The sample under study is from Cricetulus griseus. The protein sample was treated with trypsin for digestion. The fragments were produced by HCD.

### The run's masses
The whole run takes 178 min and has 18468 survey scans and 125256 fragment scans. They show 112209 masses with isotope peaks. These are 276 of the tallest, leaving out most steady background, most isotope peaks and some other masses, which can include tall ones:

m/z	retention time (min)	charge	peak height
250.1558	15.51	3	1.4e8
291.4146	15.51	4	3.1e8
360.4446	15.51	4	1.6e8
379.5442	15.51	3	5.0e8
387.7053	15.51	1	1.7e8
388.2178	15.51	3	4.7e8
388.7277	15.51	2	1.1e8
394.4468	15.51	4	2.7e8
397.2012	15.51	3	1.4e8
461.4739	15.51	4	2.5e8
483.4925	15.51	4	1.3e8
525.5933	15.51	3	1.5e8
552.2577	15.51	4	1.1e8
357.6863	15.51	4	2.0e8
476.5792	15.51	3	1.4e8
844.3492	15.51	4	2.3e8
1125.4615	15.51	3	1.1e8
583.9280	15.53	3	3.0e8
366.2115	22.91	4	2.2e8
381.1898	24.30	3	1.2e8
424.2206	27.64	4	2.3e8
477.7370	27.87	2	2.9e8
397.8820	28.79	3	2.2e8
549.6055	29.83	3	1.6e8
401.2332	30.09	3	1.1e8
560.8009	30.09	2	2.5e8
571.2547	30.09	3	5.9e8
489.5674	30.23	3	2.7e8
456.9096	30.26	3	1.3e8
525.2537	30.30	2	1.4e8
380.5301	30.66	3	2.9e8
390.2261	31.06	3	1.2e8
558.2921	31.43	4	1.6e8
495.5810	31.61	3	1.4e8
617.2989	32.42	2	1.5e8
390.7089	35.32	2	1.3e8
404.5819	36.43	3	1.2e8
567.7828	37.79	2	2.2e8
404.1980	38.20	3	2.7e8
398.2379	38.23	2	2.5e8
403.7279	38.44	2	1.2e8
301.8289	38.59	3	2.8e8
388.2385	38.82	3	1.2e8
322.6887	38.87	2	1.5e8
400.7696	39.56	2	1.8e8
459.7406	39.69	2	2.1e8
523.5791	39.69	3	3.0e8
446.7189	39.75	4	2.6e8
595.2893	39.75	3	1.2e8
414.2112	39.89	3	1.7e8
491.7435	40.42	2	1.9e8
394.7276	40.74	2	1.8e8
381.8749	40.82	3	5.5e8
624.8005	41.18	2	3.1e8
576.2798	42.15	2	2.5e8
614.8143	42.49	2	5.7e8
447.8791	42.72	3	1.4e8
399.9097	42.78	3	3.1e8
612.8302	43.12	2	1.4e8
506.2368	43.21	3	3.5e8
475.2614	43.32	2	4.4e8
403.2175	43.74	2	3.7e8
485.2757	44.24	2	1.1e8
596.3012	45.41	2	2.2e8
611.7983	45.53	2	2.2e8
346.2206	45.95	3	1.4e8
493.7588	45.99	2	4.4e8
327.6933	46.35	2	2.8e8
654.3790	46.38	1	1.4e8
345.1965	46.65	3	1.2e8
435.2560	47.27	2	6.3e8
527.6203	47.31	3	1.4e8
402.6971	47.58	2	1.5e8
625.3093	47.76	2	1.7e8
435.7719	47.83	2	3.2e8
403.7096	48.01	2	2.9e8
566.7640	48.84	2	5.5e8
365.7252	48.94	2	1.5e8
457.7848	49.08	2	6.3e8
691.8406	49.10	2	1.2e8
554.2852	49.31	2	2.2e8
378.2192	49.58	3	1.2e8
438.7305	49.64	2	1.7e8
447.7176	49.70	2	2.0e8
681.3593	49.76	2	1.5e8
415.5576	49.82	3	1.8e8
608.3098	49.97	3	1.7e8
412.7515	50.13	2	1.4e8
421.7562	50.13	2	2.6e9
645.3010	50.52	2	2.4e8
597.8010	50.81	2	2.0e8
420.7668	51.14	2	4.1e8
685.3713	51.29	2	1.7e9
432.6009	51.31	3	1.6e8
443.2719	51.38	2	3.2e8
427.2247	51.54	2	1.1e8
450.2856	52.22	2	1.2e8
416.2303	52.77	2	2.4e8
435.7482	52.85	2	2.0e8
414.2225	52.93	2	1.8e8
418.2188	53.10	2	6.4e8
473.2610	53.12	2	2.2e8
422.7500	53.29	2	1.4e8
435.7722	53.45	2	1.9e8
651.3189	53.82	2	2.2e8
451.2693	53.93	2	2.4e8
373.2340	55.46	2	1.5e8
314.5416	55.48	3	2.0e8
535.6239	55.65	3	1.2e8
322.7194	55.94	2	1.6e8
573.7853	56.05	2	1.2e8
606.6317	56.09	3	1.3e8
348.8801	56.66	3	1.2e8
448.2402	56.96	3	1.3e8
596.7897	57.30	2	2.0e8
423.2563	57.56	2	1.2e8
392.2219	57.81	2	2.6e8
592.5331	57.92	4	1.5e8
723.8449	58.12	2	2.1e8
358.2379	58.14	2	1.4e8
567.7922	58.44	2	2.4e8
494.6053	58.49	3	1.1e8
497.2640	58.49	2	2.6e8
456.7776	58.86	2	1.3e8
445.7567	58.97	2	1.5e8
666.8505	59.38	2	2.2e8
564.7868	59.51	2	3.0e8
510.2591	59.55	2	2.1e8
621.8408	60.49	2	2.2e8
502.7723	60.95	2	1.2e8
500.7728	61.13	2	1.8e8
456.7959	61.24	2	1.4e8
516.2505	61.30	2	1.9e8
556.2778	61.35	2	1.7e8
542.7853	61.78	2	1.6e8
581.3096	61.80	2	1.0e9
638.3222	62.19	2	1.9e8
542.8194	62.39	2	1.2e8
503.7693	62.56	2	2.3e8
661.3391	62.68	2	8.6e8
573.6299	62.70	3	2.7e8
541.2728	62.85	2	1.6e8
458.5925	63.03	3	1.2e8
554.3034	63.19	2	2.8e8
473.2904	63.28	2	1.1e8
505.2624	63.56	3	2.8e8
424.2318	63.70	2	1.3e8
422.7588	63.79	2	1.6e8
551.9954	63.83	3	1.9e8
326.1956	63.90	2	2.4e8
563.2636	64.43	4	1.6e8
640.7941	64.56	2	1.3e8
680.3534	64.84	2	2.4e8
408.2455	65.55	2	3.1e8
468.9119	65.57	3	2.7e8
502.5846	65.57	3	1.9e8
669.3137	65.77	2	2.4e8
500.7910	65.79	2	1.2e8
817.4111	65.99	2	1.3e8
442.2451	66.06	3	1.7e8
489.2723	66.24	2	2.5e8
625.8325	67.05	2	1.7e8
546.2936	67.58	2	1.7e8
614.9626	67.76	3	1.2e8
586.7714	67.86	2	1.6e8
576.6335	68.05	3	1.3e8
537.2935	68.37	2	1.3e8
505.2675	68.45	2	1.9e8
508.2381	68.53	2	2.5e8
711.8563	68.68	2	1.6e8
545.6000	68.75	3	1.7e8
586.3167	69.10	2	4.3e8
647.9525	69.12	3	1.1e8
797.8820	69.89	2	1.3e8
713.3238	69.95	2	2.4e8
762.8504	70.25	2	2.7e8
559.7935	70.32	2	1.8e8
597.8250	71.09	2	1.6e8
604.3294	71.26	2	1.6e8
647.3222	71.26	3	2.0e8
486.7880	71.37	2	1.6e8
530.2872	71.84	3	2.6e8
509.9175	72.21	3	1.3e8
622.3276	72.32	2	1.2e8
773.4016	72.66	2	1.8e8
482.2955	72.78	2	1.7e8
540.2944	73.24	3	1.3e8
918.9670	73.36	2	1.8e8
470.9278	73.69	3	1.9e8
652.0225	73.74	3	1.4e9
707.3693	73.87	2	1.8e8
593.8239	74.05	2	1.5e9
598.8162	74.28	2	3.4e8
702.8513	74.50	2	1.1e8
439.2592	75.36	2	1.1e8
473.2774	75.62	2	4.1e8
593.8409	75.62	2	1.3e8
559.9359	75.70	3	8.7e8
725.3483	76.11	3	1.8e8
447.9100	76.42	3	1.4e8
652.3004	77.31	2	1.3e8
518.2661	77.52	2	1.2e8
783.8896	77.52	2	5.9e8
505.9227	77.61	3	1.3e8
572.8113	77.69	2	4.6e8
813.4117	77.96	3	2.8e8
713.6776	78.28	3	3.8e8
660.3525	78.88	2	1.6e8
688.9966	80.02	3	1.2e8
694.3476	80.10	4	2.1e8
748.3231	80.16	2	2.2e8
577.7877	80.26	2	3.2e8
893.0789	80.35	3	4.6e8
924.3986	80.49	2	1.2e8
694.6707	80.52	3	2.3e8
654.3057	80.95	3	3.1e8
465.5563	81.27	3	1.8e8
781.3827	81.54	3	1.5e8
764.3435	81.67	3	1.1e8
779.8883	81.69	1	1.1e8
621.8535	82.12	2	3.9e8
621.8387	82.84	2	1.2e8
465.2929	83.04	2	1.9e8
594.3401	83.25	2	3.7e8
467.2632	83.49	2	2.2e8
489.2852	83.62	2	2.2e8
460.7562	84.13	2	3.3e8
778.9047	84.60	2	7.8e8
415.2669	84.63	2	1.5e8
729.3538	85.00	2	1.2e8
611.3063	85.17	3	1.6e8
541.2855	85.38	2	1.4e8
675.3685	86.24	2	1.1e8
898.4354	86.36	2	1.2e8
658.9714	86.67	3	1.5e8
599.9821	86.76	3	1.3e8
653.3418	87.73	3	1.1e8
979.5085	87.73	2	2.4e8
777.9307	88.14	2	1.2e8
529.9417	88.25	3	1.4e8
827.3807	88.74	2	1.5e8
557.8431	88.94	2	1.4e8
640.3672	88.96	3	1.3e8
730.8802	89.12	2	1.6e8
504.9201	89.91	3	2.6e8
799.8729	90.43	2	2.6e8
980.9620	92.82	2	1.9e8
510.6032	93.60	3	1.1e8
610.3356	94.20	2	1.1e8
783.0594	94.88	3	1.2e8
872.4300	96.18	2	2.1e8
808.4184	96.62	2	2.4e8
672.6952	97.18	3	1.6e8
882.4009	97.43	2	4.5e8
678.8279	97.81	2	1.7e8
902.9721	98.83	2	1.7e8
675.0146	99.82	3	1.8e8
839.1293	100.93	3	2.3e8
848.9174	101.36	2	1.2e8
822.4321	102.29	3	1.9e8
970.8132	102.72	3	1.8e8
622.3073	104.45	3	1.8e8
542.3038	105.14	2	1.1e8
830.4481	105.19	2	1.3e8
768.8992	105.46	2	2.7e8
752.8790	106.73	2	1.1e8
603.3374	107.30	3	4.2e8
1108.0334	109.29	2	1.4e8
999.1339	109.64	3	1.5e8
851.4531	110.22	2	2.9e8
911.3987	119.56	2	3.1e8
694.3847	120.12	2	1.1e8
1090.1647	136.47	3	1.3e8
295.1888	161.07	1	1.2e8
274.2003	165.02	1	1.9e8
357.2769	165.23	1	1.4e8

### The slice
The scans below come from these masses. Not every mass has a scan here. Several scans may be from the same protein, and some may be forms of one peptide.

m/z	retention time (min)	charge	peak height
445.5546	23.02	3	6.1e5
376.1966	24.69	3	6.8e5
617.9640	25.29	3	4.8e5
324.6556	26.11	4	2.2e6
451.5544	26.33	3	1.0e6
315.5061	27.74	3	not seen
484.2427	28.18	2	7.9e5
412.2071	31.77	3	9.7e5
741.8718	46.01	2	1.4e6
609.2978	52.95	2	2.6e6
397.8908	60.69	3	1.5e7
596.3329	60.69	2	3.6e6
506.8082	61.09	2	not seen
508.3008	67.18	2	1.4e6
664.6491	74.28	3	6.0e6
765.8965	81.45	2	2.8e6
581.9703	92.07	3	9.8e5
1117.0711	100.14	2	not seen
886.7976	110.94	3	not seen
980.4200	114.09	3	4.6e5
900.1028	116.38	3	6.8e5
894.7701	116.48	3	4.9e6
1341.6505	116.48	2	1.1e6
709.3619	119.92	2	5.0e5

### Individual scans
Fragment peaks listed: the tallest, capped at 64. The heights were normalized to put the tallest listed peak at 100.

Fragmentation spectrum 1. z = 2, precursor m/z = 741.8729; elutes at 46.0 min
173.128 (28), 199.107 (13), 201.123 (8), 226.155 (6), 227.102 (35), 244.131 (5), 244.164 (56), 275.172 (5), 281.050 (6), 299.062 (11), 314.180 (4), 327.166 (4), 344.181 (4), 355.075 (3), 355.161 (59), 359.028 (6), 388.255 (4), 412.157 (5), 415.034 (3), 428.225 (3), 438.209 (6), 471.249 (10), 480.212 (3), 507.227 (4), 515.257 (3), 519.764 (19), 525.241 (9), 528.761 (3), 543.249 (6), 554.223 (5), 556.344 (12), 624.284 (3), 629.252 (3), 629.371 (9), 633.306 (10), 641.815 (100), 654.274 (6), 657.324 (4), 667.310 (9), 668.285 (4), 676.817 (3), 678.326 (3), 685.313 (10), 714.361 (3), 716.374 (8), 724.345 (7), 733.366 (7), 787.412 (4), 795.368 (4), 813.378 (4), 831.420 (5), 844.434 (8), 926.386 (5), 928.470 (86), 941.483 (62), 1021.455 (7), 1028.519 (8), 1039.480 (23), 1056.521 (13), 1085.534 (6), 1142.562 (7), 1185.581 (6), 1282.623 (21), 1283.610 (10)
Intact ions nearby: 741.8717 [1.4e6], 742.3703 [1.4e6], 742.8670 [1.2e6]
Peaks accounted for: 173.128 a2, 199.107 internal-PE-CO, 201.123 b2, 226.155 y2-H2O, 227.102 internal-PE, 244.164 y2, 355.161 internal-PEQ, 519.764 y10-H2O 2+, 528.761 y10 2+, 629.371 y6, 633.306 y12-NH3 2+, 641.815 y12 2+, 654.274 internal-PEQPSD, 733.366 precursor-NH3 2+, 831.420 y8, 928.470 y9, 1056.521 y10, 1185.581 y11, 1282.623 y12
ID: TVPEQPSDGNTIPK (prob. 99%)

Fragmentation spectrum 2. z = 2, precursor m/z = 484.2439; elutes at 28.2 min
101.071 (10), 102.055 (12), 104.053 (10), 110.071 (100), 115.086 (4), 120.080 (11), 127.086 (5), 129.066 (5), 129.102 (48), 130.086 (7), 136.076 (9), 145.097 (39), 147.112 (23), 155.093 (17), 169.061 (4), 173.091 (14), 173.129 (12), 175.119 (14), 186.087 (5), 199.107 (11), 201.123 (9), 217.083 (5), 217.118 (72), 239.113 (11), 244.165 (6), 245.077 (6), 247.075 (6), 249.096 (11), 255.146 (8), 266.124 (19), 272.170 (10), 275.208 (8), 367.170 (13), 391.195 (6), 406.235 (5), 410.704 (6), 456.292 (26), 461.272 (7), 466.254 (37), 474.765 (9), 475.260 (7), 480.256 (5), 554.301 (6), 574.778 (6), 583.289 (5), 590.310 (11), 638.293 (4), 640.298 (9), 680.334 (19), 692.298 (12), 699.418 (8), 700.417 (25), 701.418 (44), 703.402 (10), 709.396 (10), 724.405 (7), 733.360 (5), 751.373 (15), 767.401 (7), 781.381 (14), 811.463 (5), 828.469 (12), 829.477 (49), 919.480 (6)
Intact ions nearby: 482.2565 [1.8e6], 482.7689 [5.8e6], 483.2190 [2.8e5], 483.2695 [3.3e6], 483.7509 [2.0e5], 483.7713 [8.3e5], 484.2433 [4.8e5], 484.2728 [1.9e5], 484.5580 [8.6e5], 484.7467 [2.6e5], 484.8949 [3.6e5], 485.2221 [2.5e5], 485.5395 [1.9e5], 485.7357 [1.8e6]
Peaks accounted for: 101.071 imm(Q), 102.055 y1-H2O, 110.071 imm(H), 199.107 y2-H2O, 217.118 y2, 239.113 b2, 367.170 b3, 480.256 b4, 680.334 b6, 733.360 b7-H2O, 751.373 b7
ID: THQIEAAPT (prob. 98%)

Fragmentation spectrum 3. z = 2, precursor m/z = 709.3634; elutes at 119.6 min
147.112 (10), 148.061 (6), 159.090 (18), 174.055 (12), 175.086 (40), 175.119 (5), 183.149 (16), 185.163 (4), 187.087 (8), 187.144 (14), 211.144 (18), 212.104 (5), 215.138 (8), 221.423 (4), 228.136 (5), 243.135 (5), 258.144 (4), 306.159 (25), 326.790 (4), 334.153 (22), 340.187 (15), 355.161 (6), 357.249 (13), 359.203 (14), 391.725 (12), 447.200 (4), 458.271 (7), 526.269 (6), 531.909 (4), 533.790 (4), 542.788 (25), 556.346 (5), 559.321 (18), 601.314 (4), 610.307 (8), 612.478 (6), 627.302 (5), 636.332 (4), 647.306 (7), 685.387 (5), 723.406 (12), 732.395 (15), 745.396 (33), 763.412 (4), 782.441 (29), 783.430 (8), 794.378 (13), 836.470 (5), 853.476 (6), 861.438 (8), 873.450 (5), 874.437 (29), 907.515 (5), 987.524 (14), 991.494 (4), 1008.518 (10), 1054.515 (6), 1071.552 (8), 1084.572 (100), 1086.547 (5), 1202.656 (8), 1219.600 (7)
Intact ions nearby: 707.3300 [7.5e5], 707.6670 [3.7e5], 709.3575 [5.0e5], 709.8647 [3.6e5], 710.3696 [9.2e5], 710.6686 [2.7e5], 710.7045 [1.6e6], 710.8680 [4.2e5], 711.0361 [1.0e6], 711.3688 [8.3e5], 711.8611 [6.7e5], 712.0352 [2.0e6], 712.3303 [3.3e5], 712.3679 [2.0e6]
Peaks accounted for: 159.090 imm(W), 175.119 y1, 183.149 internal-PL-CO, 211.144 internal-PL, 215.138 internal-LE-CO, 243.135 internal-LE, 306.159 a2, 334.153 b2, 340.187 internal-PLE, 359.203 y3, 458.271 y4, 533.790 y9-H2O 2+, 542.788 y9 2+, 559.321 y5, 745.396 y6, 874.437 y7, 987.524 y8, 1084.572 y9
ID: FWPLEWTVPSR (prob. 99%)

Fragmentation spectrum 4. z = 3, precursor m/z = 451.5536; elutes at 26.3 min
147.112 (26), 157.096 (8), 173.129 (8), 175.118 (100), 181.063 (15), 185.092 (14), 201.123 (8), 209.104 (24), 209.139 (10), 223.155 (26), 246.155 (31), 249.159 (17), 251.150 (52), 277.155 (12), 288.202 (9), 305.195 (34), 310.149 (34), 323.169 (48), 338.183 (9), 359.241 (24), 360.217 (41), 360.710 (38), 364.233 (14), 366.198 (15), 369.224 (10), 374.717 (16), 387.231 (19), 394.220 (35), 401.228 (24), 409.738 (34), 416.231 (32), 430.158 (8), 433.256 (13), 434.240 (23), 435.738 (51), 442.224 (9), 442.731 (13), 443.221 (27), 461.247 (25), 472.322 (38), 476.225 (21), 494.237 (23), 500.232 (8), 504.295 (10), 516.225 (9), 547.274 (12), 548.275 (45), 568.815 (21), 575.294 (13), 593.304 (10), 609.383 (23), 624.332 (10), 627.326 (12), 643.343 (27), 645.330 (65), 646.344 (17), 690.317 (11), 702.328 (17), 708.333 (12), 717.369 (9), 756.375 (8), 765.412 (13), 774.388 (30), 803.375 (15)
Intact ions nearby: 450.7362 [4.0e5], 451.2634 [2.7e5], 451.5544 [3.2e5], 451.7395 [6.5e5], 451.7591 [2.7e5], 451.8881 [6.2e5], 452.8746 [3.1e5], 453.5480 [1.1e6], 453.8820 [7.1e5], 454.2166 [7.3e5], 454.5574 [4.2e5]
Peaks accounted for: 175.118 y1, 209.104 b2, 246.155 y2, 310.149 b3, 323.169 y6 2+, 461.247 y4, 476.225 b5-H2O, 494.237 b5, 548.275 y5, 575.294 b6-H2O, 593.304 b6, 627.326 y6-H2O, 645.330 y6, 690.317 b7-H2O, 708.333 b7
ID: AHTPSVDPSSQAR (prob. 99%)

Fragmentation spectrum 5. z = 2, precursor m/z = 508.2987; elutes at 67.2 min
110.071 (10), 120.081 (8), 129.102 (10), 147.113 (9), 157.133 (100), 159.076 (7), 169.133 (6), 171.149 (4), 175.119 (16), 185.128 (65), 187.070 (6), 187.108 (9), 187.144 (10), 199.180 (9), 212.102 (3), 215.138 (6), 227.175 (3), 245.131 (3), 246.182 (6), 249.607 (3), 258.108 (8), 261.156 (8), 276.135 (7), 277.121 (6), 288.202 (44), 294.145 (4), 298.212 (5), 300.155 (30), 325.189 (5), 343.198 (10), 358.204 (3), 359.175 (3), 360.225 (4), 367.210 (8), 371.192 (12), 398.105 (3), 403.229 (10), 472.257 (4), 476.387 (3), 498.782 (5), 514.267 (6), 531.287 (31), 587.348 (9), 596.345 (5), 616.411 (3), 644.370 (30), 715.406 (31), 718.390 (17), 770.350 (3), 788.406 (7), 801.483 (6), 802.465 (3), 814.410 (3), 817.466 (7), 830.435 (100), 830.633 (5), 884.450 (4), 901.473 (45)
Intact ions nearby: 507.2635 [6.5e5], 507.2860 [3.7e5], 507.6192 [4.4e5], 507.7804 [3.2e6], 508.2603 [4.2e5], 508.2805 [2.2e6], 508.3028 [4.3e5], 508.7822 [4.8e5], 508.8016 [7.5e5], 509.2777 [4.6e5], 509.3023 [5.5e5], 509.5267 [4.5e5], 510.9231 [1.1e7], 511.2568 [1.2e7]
Peaks accounted for: 129.102 y1-H2O, 147.113 y1, 157.133 a2, 185.128 b2, 261.156 y2, 298.212 b3, 343.198 y3-NH3, 359.175 internal-MQV, 360.225 y3, 472.257 internal-LMQV, 587.348 y5, 718.390 y6
ID: ALLMQVVNK (prob. 99%)
Probable co-eluting peptide: LADALQDLR, 2+, precursor 507.78. Ions: 175.119 y1, 288.202 y2, 300.155 b3, 371.192 b4, 403.229 y3, 531.287 y4, 644.370 y5, 715.406 y6, 830.435 y7, 901.473 y8

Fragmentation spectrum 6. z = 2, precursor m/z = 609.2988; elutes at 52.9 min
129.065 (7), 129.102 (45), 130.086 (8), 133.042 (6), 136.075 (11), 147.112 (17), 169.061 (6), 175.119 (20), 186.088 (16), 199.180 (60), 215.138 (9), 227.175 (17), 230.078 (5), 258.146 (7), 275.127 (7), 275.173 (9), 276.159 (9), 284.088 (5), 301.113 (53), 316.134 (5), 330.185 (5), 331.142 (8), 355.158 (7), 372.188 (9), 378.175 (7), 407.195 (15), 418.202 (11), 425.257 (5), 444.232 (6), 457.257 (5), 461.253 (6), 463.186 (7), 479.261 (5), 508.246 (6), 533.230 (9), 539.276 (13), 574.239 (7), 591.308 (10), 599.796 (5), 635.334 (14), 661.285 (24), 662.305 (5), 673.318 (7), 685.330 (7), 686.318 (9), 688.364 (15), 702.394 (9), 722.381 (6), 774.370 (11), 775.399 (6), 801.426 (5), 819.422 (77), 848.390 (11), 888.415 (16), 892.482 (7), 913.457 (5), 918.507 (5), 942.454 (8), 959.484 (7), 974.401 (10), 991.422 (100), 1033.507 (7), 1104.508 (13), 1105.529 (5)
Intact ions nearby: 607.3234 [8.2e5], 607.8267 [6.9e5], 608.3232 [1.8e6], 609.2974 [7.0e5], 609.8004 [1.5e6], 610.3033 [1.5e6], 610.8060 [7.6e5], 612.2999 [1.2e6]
Peaks accounted for: 175.119 y1, 199.180 a2, 227.175 b2, 330.185 b3, 331.142 y5 2+, 418.202 y3, 444.232 b4, 533.230 y4, 661.285 y5, 774.370 y6, 888.415 y7, 974.401 y8-NH3, 991.422 y8, 1104.508 y9
ID: IICNLQDNER (prob. 99%)

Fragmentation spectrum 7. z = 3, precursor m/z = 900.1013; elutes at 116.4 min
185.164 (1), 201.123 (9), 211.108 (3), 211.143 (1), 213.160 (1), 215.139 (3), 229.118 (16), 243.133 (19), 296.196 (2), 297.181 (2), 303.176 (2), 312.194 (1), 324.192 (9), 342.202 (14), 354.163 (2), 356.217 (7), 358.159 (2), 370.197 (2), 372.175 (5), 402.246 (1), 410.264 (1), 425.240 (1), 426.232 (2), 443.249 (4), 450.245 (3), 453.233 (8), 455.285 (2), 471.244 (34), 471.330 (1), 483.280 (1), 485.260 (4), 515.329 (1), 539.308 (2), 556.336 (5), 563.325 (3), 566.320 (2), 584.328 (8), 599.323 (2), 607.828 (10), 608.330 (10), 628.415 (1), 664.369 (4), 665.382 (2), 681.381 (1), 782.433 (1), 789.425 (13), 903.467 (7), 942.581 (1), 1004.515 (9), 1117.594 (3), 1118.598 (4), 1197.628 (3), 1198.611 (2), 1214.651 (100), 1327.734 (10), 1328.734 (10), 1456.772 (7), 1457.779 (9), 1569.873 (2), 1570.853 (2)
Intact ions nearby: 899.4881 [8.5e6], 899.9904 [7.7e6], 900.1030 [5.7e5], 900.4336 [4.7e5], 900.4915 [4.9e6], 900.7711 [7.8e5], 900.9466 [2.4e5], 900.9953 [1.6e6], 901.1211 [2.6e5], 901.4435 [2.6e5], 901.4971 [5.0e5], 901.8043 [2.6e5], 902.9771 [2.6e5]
Peaks accounted for: 201.123 b2, 402.246 y4, 515.329 y5, 628.415 y6, 942.581 y9
ID: VTAQSTNSEETM[Oxidation]QGEFNTVLLAVGR (prob. 60%) or something unlisted (prob. 40%)
Probable co-eluting peptide: EVIELPLTNPELFQR, 2+, precursor 899.49. Ions: 229.118 b2, 303.176 y2, 342.202 b3, 450.245 y3, 471.244 b4, 584.328 b5, 681.381 b6, 789.425 y6, 903.467 y7, 1004.515 y8, 1117.594 y9, 1214.651 y10, 1327.734 y11, 1456.772 y12, 1569.873 y13

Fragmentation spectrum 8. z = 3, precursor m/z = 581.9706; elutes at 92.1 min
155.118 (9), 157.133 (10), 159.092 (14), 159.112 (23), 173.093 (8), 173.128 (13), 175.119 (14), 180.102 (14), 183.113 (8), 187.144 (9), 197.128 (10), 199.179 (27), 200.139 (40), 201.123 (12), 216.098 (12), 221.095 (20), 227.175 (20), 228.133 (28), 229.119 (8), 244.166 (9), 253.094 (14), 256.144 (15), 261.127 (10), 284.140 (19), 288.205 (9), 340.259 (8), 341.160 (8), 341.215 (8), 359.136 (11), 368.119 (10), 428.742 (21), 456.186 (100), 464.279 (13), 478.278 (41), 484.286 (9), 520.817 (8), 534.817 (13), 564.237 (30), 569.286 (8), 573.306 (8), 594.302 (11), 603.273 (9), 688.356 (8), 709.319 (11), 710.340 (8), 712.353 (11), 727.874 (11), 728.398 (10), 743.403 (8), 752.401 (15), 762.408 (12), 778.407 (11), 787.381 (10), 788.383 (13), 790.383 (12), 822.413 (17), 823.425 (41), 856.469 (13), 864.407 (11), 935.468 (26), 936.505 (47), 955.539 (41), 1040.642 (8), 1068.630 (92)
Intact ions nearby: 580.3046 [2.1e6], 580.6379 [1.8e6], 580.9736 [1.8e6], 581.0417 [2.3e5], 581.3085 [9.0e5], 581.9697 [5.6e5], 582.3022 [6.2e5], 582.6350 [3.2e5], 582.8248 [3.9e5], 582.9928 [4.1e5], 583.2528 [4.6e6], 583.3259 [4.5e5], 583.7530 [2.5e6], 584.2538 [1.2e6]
Peaks accounted for: 159.092 imm(W), 221.095 y2, 341.160 internal-PWG, 341.215 internal-QVI, 359.136 internal-WGD, 428.742 b8 2+, 456.186 internal-PWGD, 478.278 b9 2+, 534.817 b10 2+, 762.408 b14 2+, 856.469 b8, 955.539 b9, 1068.630 b10
ID: IGLIHGHQVIPWGDMA (prob. 60%) or something unlisted (prob. 40%)

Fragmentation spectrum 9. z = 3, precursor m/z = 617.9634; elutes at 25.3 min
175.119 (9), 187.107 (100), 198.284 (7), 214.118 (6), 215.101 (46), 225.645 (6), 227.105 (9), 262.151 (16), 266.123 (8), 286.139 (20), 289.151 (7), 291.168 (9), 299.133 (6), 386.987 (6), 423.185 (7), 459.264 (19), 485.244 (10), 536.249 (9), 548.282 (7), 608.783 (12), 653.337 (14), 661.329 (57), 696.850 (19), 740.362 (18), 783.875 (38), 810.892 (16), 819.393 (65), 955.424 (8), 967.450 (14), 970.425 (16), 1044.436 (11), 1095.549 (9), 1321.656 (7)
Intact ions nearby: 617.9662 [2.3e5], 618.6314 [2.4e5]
Peaks accounted for: 187.107 a2, 215.101 b2, 266.123 internal-AGH, 286.139 b3, 291.168 y3, 485.244 y5, 548.282 y11 2+, 653.337 y7, 661.329 y13 2+, 696.850 y14 2+, 740.362 y15 2+, 783.875 y16 2+, 810.892 y17-NH3 2+, 819.393 y17 2+, 967.450 y10, 1095.549 y11, 1321.656 y13
ID: DVASSAPEKAENPAGHGSK (prob. 99%)

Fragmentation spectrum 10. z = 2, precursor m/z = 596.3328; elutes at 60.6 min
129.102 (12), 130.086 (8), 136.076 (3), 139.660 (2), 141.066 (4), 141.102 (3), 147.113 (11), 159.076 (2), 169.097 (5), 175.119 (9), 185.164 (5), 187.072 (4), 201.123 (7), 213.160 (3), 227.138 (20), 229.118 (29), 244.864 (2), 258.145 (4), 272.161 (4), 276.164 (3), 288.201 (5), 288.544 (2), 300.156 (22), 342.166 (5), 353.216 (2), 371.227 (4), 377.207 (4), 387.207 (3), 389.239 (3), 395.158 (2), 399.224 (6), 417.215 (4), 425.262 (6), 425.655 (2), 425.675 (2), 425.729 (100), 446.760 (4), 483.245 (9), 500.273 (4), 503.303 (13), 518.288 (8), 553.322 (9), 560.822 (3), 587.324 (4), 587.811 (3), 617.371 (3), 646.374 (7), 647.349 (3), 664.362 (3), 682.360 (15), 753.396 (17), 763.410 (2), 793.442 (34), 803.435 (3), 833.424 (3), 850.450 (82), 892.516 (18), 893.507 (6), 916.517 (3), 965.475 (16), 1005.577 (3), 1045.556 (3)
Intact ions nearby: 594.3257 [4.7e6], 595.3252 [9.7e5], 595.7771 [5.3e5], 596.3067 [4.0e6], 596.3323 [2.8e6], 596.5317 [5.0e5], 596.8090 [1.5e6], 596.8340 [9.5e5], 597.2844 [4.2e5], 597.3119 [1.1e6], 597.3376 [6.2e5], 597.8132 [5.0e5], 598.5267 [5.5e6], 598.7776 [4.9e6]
Peaks accounted for: 129.102 y1-H2O, 130.086 y1-NH3, 147.113 y1, 159.076 a2, 187.072 b2, 258.145 y2-H2O, 272.161 a3, 300.156 b3, 371.227 y3-H2O, 389.239 y3, 399.224 b4, 446.760 y7 2+, 500.273 y4-H2O, 503.303 y8 2+, 518.288 y4, 560.822 y9 2+, 587.324 precursor-H2O 2+, 646.374 y5, 793.442 y6, 803.435 b7, 892.516 y7, 916.517 b8, 1045.556 b9
ID: ADLVFKEIEK (prob. 99%)

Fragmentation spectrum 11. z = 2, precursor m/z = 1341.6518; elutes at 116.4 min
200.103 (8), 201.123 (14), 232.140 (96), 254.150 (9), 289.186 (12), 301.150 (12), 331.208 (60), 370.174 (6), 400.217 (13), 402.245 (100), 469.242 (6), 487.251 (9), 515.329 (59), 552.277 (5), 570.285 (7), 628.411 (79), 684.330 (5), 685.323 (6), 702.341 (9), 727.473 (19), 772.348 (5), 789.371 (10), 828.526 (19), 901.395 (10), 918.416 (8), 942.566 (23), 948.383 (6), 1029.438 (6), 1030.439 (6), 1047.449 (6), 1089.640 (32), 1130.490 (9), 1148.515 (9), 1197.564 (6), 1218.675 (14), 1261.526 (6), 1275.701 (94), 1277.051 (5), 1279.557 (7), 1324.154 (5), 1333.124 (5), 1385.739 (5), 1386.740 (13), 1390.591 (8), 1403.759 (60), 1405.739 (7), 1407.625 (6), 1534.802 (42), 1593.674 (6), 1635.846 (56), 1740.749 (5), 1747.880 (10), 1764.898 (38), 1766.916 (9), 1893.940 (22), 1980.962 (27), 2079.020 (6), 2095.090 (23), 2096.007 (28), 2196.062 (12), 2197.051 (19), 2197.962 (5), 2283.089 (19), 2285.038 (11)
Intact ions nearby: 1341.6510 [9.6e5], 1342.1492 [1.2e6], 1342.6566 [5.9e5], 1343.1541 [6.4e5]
Peaks accounted for: 200.103 internal-AQ, 201.123 b2, 232.140 y2, 254.150 b3-H2O, 301.150 internal-TAQ, 331.208 y3, 400.217 b4, 402.245 y4, 469.242 b5-H2O, 487.251 b5, 515.329 y5, 570.285 b6-H2O, 628.411 y6, 684.330 b7-H2O, 702.341 b7, 727.473 y7, 772.348 b8-NH3, 789.371 b8, 828.526 y8, 901.395 b9-NH3, 918.416 b9, 942.566 y9, 1029.438 b10-H2O, 1030.439 b10-NH3, 1047.449 b10, 1089.640 y10, 1130.490 b11-H2O, 1148.515 b11, 1197.564 y22-NH3 2+, 1218.675 y11, 1261.526 b12-H2O, 1275.701 y12, 1279.557 b12, 1333.124 precursor-NH3 2+, 1385.739 y13-H2O, 1386.740 y13-NH3, 1390.591 b13-NH3, 1403.759 y13, 1534.802 y14, 1593.674 b15, 1635.846 y15, 1740.749 b16, 1747.880 y16-NH3, 1764.898 y16, 1893.940 y17, 1980.962 y18, 2196.062 y20, 2197.051 y20 isotope, 2283.089 y21
ID: VTAQSTNSEETMQGEFNTVLLAVGR (prob. 99%)

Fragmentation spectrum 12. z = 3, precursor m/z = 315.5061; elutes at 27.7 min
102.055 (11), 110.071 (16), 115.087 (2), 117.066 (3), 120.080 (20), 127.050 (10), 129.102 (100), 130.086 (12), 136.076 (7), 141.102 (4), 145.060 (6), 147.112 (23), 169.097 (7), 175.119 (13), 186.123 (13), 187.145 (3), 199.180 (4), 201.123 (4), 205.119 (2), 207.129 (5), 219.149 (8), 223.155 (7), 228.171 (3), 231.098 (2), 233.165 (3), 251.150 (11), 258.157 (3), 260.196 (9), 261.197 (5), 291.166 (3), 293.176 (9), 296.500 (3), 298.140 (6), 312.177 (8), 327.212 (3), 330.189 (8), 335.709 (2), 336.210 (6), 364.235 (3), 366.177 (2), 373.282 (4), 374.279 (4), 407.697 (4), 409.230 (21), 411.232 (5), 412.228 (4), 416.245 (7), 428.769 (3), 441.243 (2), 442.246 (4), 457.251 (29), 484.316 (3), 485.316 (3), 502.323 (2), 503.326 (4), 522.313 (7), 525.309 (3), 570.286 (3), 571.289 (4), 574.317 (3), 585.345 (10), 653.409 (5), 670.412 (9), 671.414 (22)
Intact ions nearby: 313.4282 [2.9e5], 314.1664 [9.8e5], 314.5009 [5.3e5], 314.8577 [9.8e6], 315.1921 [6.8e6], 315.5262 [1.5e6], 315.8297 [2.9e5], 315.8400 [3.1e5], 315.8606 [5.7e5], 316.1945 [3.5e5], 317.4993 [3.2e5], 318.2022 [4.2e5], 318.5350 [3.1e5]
Peaks accounted for: 110.071 imm(H), 145.060 a2, 175.119 y1, 205.119 y3 2+, 258.157 y6 3+, 296.500 y7 3+, 312.177 y2, 330.189 y5 2+, 409.230 y3, 522.313 y4
ID: GDLHIPHR (prob. 80%) or something unlisted (prob. 20%)

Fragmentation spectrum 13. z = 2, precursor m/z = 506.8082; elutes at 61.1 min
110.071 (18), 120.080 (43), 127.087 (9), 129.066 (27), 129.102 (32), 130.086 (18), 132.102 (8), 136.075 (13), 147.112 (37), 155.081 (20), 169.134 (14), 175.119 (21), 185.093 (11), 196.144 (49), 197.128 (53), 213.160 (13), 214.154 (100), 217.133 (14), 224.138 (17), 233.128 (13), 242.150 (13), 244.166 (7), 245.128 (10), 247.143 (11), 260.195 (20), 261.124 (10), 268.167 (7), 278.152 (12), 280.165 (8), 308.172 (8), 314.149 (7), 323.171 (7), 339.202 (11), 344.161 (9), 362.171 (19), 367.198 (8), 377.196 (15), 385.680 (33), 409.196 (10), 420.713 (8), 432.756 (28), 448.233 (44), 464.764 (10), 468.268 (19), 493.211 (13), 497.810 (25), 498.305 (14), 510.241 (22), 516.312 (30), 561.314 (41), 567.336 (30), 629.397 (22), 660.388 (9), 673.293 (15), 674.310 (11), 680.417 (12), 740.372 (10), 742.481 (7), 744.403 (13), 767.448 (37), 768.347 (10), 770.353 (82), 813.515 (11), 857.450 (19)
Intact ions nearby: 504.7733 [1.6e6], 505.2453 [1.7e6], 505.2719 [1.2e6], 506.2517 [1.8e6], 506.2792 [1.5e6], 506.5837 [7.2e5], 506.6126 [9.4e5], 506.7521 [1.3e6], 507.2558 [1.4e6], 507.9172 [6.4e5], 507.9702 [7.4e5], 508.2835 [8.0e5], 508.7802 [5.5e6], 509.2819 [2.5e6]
Peaks accounted for: 129.102 y1-H2O, 130.086 y1-NH3, 147.112 y1, 260.195 y2, 367.198 b4-NH3, 497.810 precursor-H2O 2+, 516.312 y5, 629.397 y6, 742.481 y7, 813.515 y8
ID: QAALLGQALK (prob. 90%)

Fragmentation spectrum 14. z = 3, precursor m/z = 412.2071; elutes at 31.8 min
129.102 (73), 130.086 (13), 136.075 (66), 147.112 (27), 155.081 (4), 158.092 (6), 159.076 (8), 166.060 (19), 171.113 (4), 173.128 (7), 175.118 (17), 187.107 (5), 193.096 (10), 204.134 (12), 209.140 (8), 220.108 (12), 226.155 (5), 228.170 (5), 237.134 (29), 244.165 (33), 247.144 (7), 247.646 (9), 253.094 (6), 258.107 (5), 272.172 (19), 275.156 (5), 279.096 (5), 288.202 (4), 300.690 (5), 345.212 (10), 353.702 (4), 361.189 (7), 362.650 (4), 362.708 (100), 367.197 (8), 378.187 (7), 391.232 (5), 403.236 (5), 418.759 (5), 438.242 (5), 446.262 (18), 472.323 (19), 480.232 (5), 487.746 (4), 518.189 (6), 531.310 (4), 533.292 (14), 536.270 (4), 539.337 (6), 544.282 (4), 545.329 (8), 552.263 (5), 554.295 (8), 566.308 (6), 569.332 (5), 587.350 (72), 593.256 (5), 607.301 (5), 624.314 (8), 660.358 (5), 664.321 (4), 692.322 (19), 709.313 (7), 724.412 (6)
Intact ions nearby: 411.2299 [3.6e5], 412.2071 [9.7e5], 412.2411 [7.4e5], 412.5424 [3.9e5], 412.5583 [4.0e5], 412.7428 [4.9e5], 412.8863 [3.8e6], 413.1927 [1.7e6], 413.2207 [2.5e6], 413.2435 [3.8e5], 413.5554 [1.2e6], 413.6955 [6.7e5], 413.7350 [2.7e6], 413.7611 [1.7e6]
Peaks accounted for: 129.102 y1-H2O, 130.086 y1-NH3, 136.075 imm(Y), 147.112 y1, 187.107 y2-NH3, 204.134 y2, 228.170 b2, 367.197 y3, 391.232 b3, 554.295 b4
ID: KVYYENAYGK (prob. 99%)
Probable co-eluting peptide: VKGEYDVTTPK, 3+, precursor 412.89. Ions: 244.165 y2, 345.212 y3, 446.262 y4, 545.329 y5, 660.358 y6, 692.322 b6

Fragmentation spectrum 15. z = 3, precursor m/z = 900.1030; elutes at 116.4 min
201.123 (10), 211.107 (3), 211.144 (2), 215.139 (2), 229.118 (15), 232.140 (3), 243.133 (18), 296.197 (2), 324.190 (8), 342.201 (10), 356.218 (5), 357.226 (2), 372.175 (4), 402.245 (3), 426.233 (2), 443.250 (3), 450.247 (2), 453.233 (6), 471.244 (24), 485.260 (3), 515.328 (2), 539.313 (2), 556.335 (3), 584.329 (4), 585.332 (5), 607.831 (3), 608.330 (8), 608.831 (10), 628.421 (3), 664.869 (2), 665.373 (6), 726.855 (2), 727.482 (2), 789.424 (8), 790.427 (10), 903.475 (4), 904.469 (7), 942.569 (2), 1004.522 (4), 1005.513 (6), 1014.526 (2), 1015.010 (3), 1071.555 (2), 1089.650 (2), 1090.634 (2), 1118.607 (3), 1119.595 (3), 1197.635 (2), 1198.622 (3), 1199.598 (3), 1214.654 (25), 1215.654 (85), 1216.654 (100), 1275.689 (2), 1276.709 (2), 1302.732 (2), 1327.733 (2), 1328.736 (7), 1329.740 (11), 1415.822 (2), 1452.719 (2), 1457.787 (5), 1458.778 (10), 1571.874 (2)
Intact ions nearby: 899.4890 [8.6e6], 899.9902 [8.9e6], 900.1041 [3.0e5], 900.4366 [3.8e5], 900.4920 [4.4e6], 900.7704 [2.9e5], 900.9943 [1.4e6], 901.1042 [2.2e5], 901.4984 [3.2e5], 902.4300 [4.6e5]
Compared with scan 11, the neutral mass is about 16.00 Da heavier. Shared peaks include scan 11's b2, y2, y4, y5, y7 and y9.
Peaks accounted for: 201.123 b2, 232.140 y2, 402.245 y4, 515.328 y5, 727.482 y7, 942.569 y9
ID: VTAQSTNSEETM[Oxidation]QGEFNTVLLAVGR (prob. 90%)
Probable co-eluting peptide: EVIELPLTNPELFQR, 2+, precursor 899.49. Ions: 229.118 b2, 342.201 b3, 450.247 y3, 471.244 b4, 584.329 b5, 789.424 y6, 1214.654 y10, 1327.733 y11

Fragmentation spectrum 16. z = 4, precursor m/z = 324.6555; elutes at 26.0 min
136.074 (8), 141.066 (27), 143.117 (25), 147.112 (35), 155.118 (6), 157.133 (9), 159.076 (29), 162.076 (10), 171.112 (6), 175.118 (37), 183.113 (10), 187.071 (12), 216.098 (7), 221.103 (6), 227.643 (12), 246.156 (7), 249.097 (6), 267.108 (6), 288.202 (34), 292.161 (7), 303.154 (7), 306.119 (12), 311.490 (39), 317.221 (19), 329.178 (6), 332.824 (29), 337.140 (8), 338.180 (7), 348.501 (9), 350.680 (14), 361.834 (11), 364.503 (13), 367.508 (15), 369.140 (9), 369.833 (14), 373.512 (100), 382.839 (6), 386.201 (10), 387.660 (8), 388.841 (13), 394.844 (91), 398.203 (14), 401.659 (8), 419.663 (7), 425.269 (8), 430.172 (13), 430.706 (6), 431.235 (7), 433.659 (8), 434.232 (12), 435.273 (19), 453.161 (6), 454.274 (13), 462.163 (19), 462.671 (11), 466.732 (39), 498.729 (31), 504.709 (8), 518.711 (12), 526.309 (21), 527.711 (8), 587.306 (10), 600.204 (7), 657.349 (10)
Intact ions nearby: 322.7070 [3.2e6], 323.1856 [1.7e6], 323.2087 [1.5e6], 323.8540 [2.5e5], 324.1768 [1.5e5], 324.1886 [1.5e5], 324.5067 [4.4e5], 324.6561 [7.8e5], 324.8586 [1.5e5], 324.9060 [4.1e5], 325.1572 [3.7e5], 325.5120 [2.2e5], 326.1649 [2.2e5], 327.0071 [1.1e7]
Peaks accounted for: 143.117 a2, 147.112 y1, 171.112 b2, 227.643 y4 2+, 292.161 y5 2+, 317.221 y3, 332.824 y8 3+, 394.844 y10 3+, 454.274 y4, 466.732 y8-CH4SO 2+, 498.729 y8 2+, 518.711 b9 2+
ID: IGEHM[Oxidation]EEHGIK (prob. 99%)

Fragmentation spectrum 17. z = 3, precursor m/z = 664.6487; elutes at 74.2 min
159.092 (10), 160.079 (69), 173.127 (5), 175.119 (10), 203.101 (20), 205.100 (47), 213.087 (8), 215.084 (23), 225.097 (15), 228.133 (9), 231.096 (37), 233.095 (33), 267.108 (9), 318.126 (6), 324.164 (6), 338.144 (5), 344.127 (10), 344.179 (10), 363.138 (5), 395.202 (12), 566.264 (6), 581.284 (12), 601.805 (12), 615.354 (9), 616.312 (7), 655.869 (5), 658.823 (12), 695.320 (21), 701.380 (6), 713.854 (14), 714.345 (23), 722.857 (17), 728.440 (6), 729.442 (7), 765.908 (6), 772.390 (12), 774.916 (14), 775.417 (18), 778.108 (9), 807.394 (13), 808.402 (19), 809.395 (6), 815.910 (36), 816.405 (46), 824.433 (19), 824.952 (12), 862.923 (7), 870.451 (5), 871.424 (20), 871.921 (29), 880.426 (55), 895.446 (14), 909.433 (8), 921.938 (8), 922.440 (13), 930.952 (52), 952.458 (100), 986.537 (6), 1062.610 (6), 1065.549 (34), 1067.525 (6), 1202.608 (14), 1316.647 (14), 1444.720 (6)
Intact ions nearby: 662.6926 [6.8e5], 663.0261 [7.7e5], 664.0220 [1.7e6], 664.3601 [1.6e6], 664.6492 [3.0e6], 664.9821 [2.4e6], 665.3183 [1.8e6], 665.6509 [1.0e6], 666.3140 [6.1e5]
Peaks accounted for: 159.092 imm(W), 175.119 y1, 203.101 internal-TE-CO, 205.100 a2, 213.087 internal-TE-H2O, 215.084 b2-H2O, 228.133 internal-VQ, 231.096 internal-TE, 233.095 b2, 318.126 internal-TES, 344.127 b3-H2O, 395.202 y3, 581.284 y4, 601.805 y10 2+, 658.823 y11 2+, 695.320 y5, 713.854 y12-H2O 2+, 714.345 y12-NH3 2+, 722.857 y12 2+, 772.390 y13 2+, 807.394 y14-NH3 2+, 808.402 y6, 815.910 y14 2+, 816.405 y14 2+ isotope, 871.424 y15-H2O 2+, 871.921 y15-NH3 2+, 880.426 y15 2+, 895.446 y7, 909.433 b16 2+, 921.938 y16-H2O 2+, 922.440 y16-NH3 2+, 930.952 y16 2+, 952.458 y8, 1065.549 y9, 1202.608 y10, 1316.647 y11, 1444.720 y12
ID: MTESVQNHIGSLNWGYR (prob. 99%)

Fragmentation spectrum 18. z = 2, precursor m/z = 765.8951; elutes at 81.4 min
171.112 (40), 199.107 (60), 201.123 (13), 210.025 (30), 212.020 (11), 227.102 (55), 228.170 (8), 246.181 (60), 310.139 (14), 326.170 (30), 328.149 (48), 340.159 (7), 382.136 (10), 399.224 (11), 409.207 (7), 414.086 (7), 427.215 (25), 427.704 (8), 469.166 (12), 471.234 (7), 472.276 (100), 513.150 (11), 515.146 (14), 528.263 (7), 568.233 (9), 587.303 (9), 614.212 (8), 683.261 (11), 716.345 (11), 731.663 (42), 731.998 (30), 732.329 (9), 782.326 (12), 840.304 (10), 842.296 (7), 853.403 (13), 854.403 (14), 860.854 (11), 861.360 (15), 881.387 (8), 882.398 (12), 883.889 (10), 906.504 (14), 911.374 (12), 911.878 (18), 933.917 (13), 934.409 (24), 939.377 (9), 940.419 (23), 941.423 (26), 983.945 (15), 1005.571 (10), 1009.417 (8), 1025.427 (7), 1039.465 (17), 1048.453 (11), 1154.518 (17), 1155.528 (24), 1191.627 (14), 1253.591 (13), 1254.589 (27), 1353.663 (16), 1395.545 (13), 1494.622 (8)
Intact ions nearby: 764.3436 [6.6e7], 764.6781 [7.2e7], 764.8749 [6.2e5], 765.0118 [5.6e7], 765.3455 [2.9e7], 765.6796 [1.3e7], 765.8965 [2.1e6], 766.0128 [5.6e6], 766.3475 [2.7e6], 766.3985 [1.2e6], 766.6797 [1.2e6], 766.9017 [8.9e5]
Peaks accounted for: 340.159 b4, 854.403 b9, 906.504 y9, 1005.571 y10, 1191.627 y12, 1253.591 b14-H2O, 1254.589 b14-NH3
ID: GPNAGEVTQGFAAALK (prob. 45%) or something unlisted (prob. 55%)

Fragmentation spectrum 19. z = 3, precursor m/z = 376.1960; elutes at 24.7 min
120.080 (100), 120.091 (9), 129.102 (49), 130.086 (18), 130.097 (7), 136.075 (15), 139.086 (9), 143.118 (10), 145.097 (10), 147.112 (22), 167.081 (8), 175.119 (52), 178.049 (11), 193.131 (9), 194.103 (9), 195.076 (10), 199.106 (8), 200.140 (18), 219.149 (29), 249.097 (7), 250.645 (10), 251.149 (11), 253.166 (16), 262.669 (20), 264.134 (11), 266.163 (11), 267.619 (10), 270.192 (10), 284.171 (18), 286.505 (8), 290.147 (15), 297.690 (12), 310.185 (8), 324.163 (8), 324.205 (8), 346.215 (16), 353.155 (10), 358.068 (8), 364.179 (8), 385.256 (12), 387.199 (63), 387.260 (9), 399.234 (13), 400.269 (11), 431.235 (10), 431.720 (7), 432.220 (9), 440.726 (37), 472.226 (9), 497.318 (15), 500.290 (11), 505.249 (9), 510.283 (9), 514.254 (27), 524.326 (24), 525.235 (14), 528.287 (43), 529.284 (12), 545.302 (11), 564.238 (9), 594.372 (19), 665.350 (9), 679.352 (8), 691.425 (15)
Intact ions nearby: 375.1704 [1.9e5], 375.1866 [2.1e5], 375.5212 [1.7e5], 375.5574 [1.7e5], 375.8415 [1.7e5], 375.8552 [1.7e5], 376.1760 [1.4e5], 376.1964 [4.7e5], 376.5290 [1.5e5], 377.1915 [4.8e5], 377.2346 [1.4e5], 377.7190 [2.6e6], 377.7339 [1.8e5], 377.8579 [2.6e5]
Peaks accounted for: 120.080 imm(F), 129.102 y1-H2O, 130.086 y1-NH3, 147.112 y1, 219.149 a2, 266.163 y2-H2O, 284.171 y2, 353.155 internal-SQH, 431.235 y3, 431.720 y7-H2O 2+, 432.220 y7-NH3 2+, 440.726 y7 2+, 505.249 y8-H2O 2+, 510.283 y4-H2O, 514.254 y8 2+, 528.287 y4, 665.350 y5
ID: VFSQHPFHK (prob. 99%)

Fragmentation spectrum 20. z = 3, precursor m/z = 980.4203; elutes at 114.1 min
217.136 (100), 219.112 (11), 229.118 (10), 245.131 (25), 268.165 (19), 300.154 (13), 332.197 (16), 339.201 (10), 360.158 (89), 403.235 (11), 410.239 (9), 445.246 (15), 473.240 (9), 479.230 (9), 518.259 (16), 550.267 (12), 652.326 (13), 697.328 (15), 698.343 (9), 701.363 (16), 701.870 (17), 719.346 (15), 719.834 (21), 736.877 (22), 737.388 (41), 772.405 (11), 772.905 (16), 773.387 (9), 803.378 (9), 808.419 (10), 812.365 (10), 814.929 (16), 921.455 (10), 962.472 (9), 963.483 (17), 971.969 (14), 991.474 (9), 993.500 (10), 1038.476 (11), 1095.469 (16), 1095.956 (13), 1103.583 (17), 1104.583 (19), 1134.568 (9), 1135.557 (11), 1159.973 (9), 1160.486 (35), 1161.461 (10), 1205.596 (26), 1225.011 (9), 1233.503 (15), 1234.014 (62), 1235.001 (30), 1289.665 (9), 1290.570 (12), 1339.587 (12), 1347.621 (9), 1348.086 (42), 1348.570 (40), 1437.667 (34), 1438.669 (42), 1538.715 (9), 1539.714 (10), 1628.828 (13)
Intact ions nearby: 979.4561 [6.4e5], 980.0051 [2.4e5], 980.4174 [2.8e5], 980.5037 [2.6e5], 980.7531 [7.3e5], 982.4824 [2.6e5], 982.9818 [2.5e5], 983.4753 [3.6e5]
Peaks accounted for: 217.136 a2, 219.112 internal-FA, 229.118 internal-ID, 245.131 b2, 360.158 b3, 445.246 a4, 473.240 b4, 479.230 y4, 550.267 y5, 697.328 y6, 719.346 y13 2+, 812.365 y7, 1095.956 y19 2+, 1160.486 y20 2+, 1225.011 y21-H2O 2+, 1234.014 y21 2+, 1290.570 y22 2+, 1348.086 y23 2+, 1437.667 y13, 1438.669 y13 isotope, 1538.715 y14, 1539.714 y14 isotope
ID: MIDIFEDDN[Deamidated]C[Carbamidomethyl]FTPGKDDIDFASNMK (prob. 65%) or something unlisted (prob. 35%)

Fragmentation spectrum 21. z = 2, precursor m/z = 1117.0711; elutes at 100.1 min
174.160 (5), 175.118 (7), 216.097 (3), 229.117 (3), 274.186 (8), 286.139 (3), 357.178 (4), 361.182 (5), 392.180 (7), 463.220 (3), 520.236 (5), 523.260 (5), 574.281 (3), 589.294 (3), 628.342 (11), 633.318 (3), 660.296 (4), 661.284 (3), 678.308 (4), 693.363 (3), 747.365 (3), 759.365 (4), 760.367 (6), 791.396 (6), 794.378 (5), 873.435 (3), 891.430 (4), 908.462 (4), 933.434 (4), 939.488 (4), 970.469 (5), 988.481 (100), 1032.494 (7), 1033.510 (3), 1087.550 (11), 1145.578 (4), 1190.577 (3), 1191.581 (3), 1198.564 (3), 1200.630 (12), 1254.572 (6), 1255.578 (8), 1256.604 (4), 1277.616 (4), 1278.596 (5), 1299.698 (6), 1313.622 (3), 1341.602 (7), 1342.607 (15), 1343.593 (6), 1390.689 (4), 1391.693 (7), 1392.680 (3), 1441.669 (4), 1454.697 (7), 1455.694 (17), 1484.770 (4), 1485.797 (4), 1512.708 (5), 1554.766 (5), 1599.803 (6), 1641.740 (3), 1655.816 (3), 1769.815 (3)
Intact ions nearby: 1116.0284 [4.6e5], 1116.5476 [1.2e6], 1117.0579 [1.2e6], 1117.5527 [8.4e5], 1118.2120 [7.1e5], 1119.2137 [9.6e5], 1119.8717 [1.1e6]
Peaks accounted for: no assignments
ID: unknown
Part of the spectrum fits: GEVAYIDGQVLVPPGYGQDVR, 2+, precursor 1116.56. Ions: 175.118 y1, 274.186 y2, 286.139 b3, 357.178 b4, 794.378 y7, 891.430 y8, 933.434 b9, 988.481 y9, 1032.494 b10, 1087.550 y10, 1145.578 b11, 1200.630 y11, 1299.698 y12, 1599.803 y15

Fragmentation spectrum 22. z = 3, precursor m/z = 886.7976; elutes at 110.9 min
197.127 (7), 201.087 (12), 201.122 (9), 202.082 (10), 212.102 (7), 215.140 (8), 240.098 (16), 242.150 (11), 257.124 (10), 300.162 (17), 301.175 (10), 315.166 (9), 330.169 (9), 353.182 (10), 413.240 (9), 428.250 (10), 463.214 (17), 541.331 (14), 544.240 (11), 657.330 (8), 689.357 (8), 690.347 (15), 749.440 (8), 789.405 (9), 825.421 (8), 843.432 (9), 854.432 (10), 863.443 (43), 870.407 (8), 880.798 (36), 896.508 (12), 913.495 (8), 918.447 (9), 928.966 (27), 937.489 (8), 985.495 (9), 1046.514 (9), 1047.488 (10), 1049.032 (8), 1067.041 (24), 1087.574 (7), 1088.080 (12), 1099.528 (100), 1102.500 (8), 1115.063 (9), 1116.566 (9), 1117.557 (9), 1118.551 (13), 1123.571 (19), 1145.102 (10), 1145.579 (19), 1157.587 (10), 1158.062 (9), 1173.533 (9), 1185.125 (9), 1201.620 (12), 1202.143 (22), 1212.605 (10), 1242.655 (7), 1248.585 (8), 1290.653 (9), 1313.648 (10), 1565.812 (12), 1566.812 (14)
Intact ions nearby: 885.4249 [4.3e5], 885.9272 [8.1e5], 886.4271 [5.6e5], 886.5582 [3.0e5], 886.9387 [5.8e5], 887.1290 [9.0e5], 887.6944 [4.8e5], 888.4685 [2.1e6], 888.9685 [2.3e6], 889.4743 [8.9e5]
Peaks accounted for: 240.098 b2-NH3, 257.124 b2, 353.182 b3-NH3, 749.440 y7, 825.421 b8-H2O, 843.432 b8, 880.798 precursor-H2O 3+, 896.508 y8, 1087.574 y20 2+, 1088.080 y20 2+ isotope, 1145.102 y21 2+, 1201.620 y22 2+, 1565.812 y14, 1566.812 y14 isotope
ID: QQLDSTIGIHPVC[Carbamidomethyl]AEIFTTLSVTK (prob. 80%) or something unlisted (prob. 20%)

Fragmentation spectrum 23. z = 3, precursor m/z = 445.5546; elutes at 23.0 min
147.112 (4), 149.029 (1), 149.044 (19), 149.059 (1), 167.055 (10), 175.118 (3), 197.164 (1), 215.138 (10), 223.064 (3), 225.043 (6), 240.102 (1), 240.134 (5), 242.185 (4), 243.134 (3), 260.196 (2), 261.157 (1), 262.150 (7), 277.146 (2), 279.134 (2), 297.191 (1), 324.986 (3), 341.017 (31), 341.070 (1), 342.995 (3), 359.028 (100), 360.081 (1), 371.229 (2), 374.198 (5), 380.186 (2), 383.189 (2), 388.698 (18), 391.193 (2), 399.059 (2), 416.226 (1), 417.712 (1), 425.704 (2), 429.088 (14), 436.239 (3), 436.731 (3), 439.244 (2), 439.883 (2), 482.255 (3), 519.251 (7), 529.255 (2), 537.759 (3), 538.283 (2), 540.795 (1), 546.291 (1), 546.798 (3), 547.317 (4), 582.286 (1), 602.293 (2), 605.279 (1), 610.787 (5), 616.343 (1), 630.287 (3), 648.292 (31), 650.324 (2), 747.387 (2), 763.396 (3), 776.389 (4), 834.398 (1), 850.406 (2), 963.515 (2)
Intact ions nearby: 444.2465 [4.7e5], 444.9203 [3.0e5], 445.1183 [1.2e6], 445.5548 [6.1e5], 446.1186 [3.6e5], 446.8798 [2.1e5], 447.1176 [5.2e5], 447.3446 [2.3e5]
Peaks accounted for: 175.118 y1, 215.138 a2, 243.134 b2, 262.150 y2, 425.704 y8 2+, 439.883 precursor-NH3 3+, 482.255 y9 2+, 537.759 y10-H2O 2+, 602.293 y5-NH3, 850.406 y8
ID: LEELSSGNKDSR (prob. 75%) or LEEQSPPHGSPR at M+1 (prob. 5%) or something unlisted (prob. 20%)
Another sequence also explains some of the peaks.

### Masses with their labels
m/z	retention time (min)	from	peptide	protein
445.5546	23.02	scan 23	LEELSSGNKDSR (uncertain)	Cebpz, if the peptide is right
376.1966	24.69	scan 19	VFSQHPFHK	Cebpz
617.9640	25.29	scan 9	DVASSAPEKAENPAGHGSK	Polymerase delta-interacting protein 2 (G3GTP7)
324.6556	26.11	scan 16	IGEHM[Oxidation]EEHGIK	Thioredoxin reductase 1, cytoplasmic (A0A8C2M8P0)
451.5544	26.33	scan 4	AHTPSVDPSSQAR	Dock8
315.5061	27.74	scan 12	GDLHIPHR (uncertain)	Vps29, if the peptide is right
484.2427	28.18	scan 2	THQIEAAPT	Scp2
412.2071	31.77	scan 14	KVYYENAYGK	Thioredoxin reductase 1, cytoplasmic (A0A8C2M8P0)
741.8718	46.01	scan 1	TVPEQPSDGNTIPK	Cebpz
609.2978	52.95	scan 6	IICNLQDNER	Thioredoxin reductase 1, cytoplasmic (A0A8C2M8P0)
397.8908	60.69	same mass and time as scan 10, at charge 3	ADLVFKEIEK	Scp2
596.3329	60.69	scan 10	ADLVFKEIEK	Scp2
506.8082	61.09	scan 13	QAALLGQALK	Thioredoxin reductase 1, cytoplasmic (A0A8C2M8P0)
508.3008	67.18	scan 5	ALLMQVVNK	Cebpz
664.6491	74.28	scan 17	MTESVQNHIGSLNWGYR	Thioredoxin reductase 1, cytoplasmic (A0A8C2M8P0)
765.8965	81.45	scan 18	GPNAGEVTQGFAAALK (only a guess)	Thioredoxin reductase 1, cytoplasmic (A0A8C2M8P0), if the peptide is right
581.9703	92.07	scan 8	IGLIHGHQVIPWGDMA (uncertain)	Vps29, if the peptide is right
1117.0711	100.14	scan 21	no label	-
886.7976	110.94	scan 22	QQLDSTIGIHPVC[Carbamidomethyl]AEIFTTLSVTK (uncertain)	Thioredoxin reductase 1, cytoplasmic (A0A8C2M8P0), if the peptide is right
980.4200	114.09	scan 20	MIDIFEDDN[Deamidated]C[Carbamidomethyl]FTPGKDDIDFASNMK (uncertain)	Cebpz, if the peptide is right
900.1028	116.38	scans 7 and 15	VTAQSTNSEETM[Oxidation]QGEFNTVLLAVGR	Thioredoxin reductase 1, cytoplasmic (A0A8C2M8P0)
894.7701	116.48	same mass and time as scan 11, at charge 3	VTAQSTNSEETMQGEFNTVLLAVGR	Thioredoxin reductase 1, cytoplasmic (A0A8C2M8P0)
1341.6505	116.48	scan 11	VTAQSTNSEETMQGEFNTVLLAVGR	Thioredoxin reductase 1, cytoplasmic (A0A8C2M8P0)
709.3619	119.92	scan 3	FWPLEWTVPSR	Thioredoxin reductase 1, cytoplasmic (A0A8C2M8P0)

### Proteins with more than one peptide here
- Scans 1, 5 and 19: 3 peptides of CCAAT/enhancer-binding protein zeta (Cebpz, G3HX93). These scans cover residues 143-156, 305-313 and 381-389 of its 1051 residues. Scans 20 and 23 may belong here too.
- Scans 2 and 10: 2 peptides of Sterol carrier protein 2 (Scp2, G3GW11). These scans cover residues 416-424 and 433-442 of its 547 residues.
- Scans 3, 6, 11, 13, 14, 15, 16 and 17: 7 peptides of Thioredoxin reductase 1, cytoplasmic (A0A8C2M8P0). These scans cover residues 210-219, 239-255, 262-271, 374-384, 407-431, 544-554 and 563-572 of its 635 residues. Scans 7, 18 and 22 may belong here too.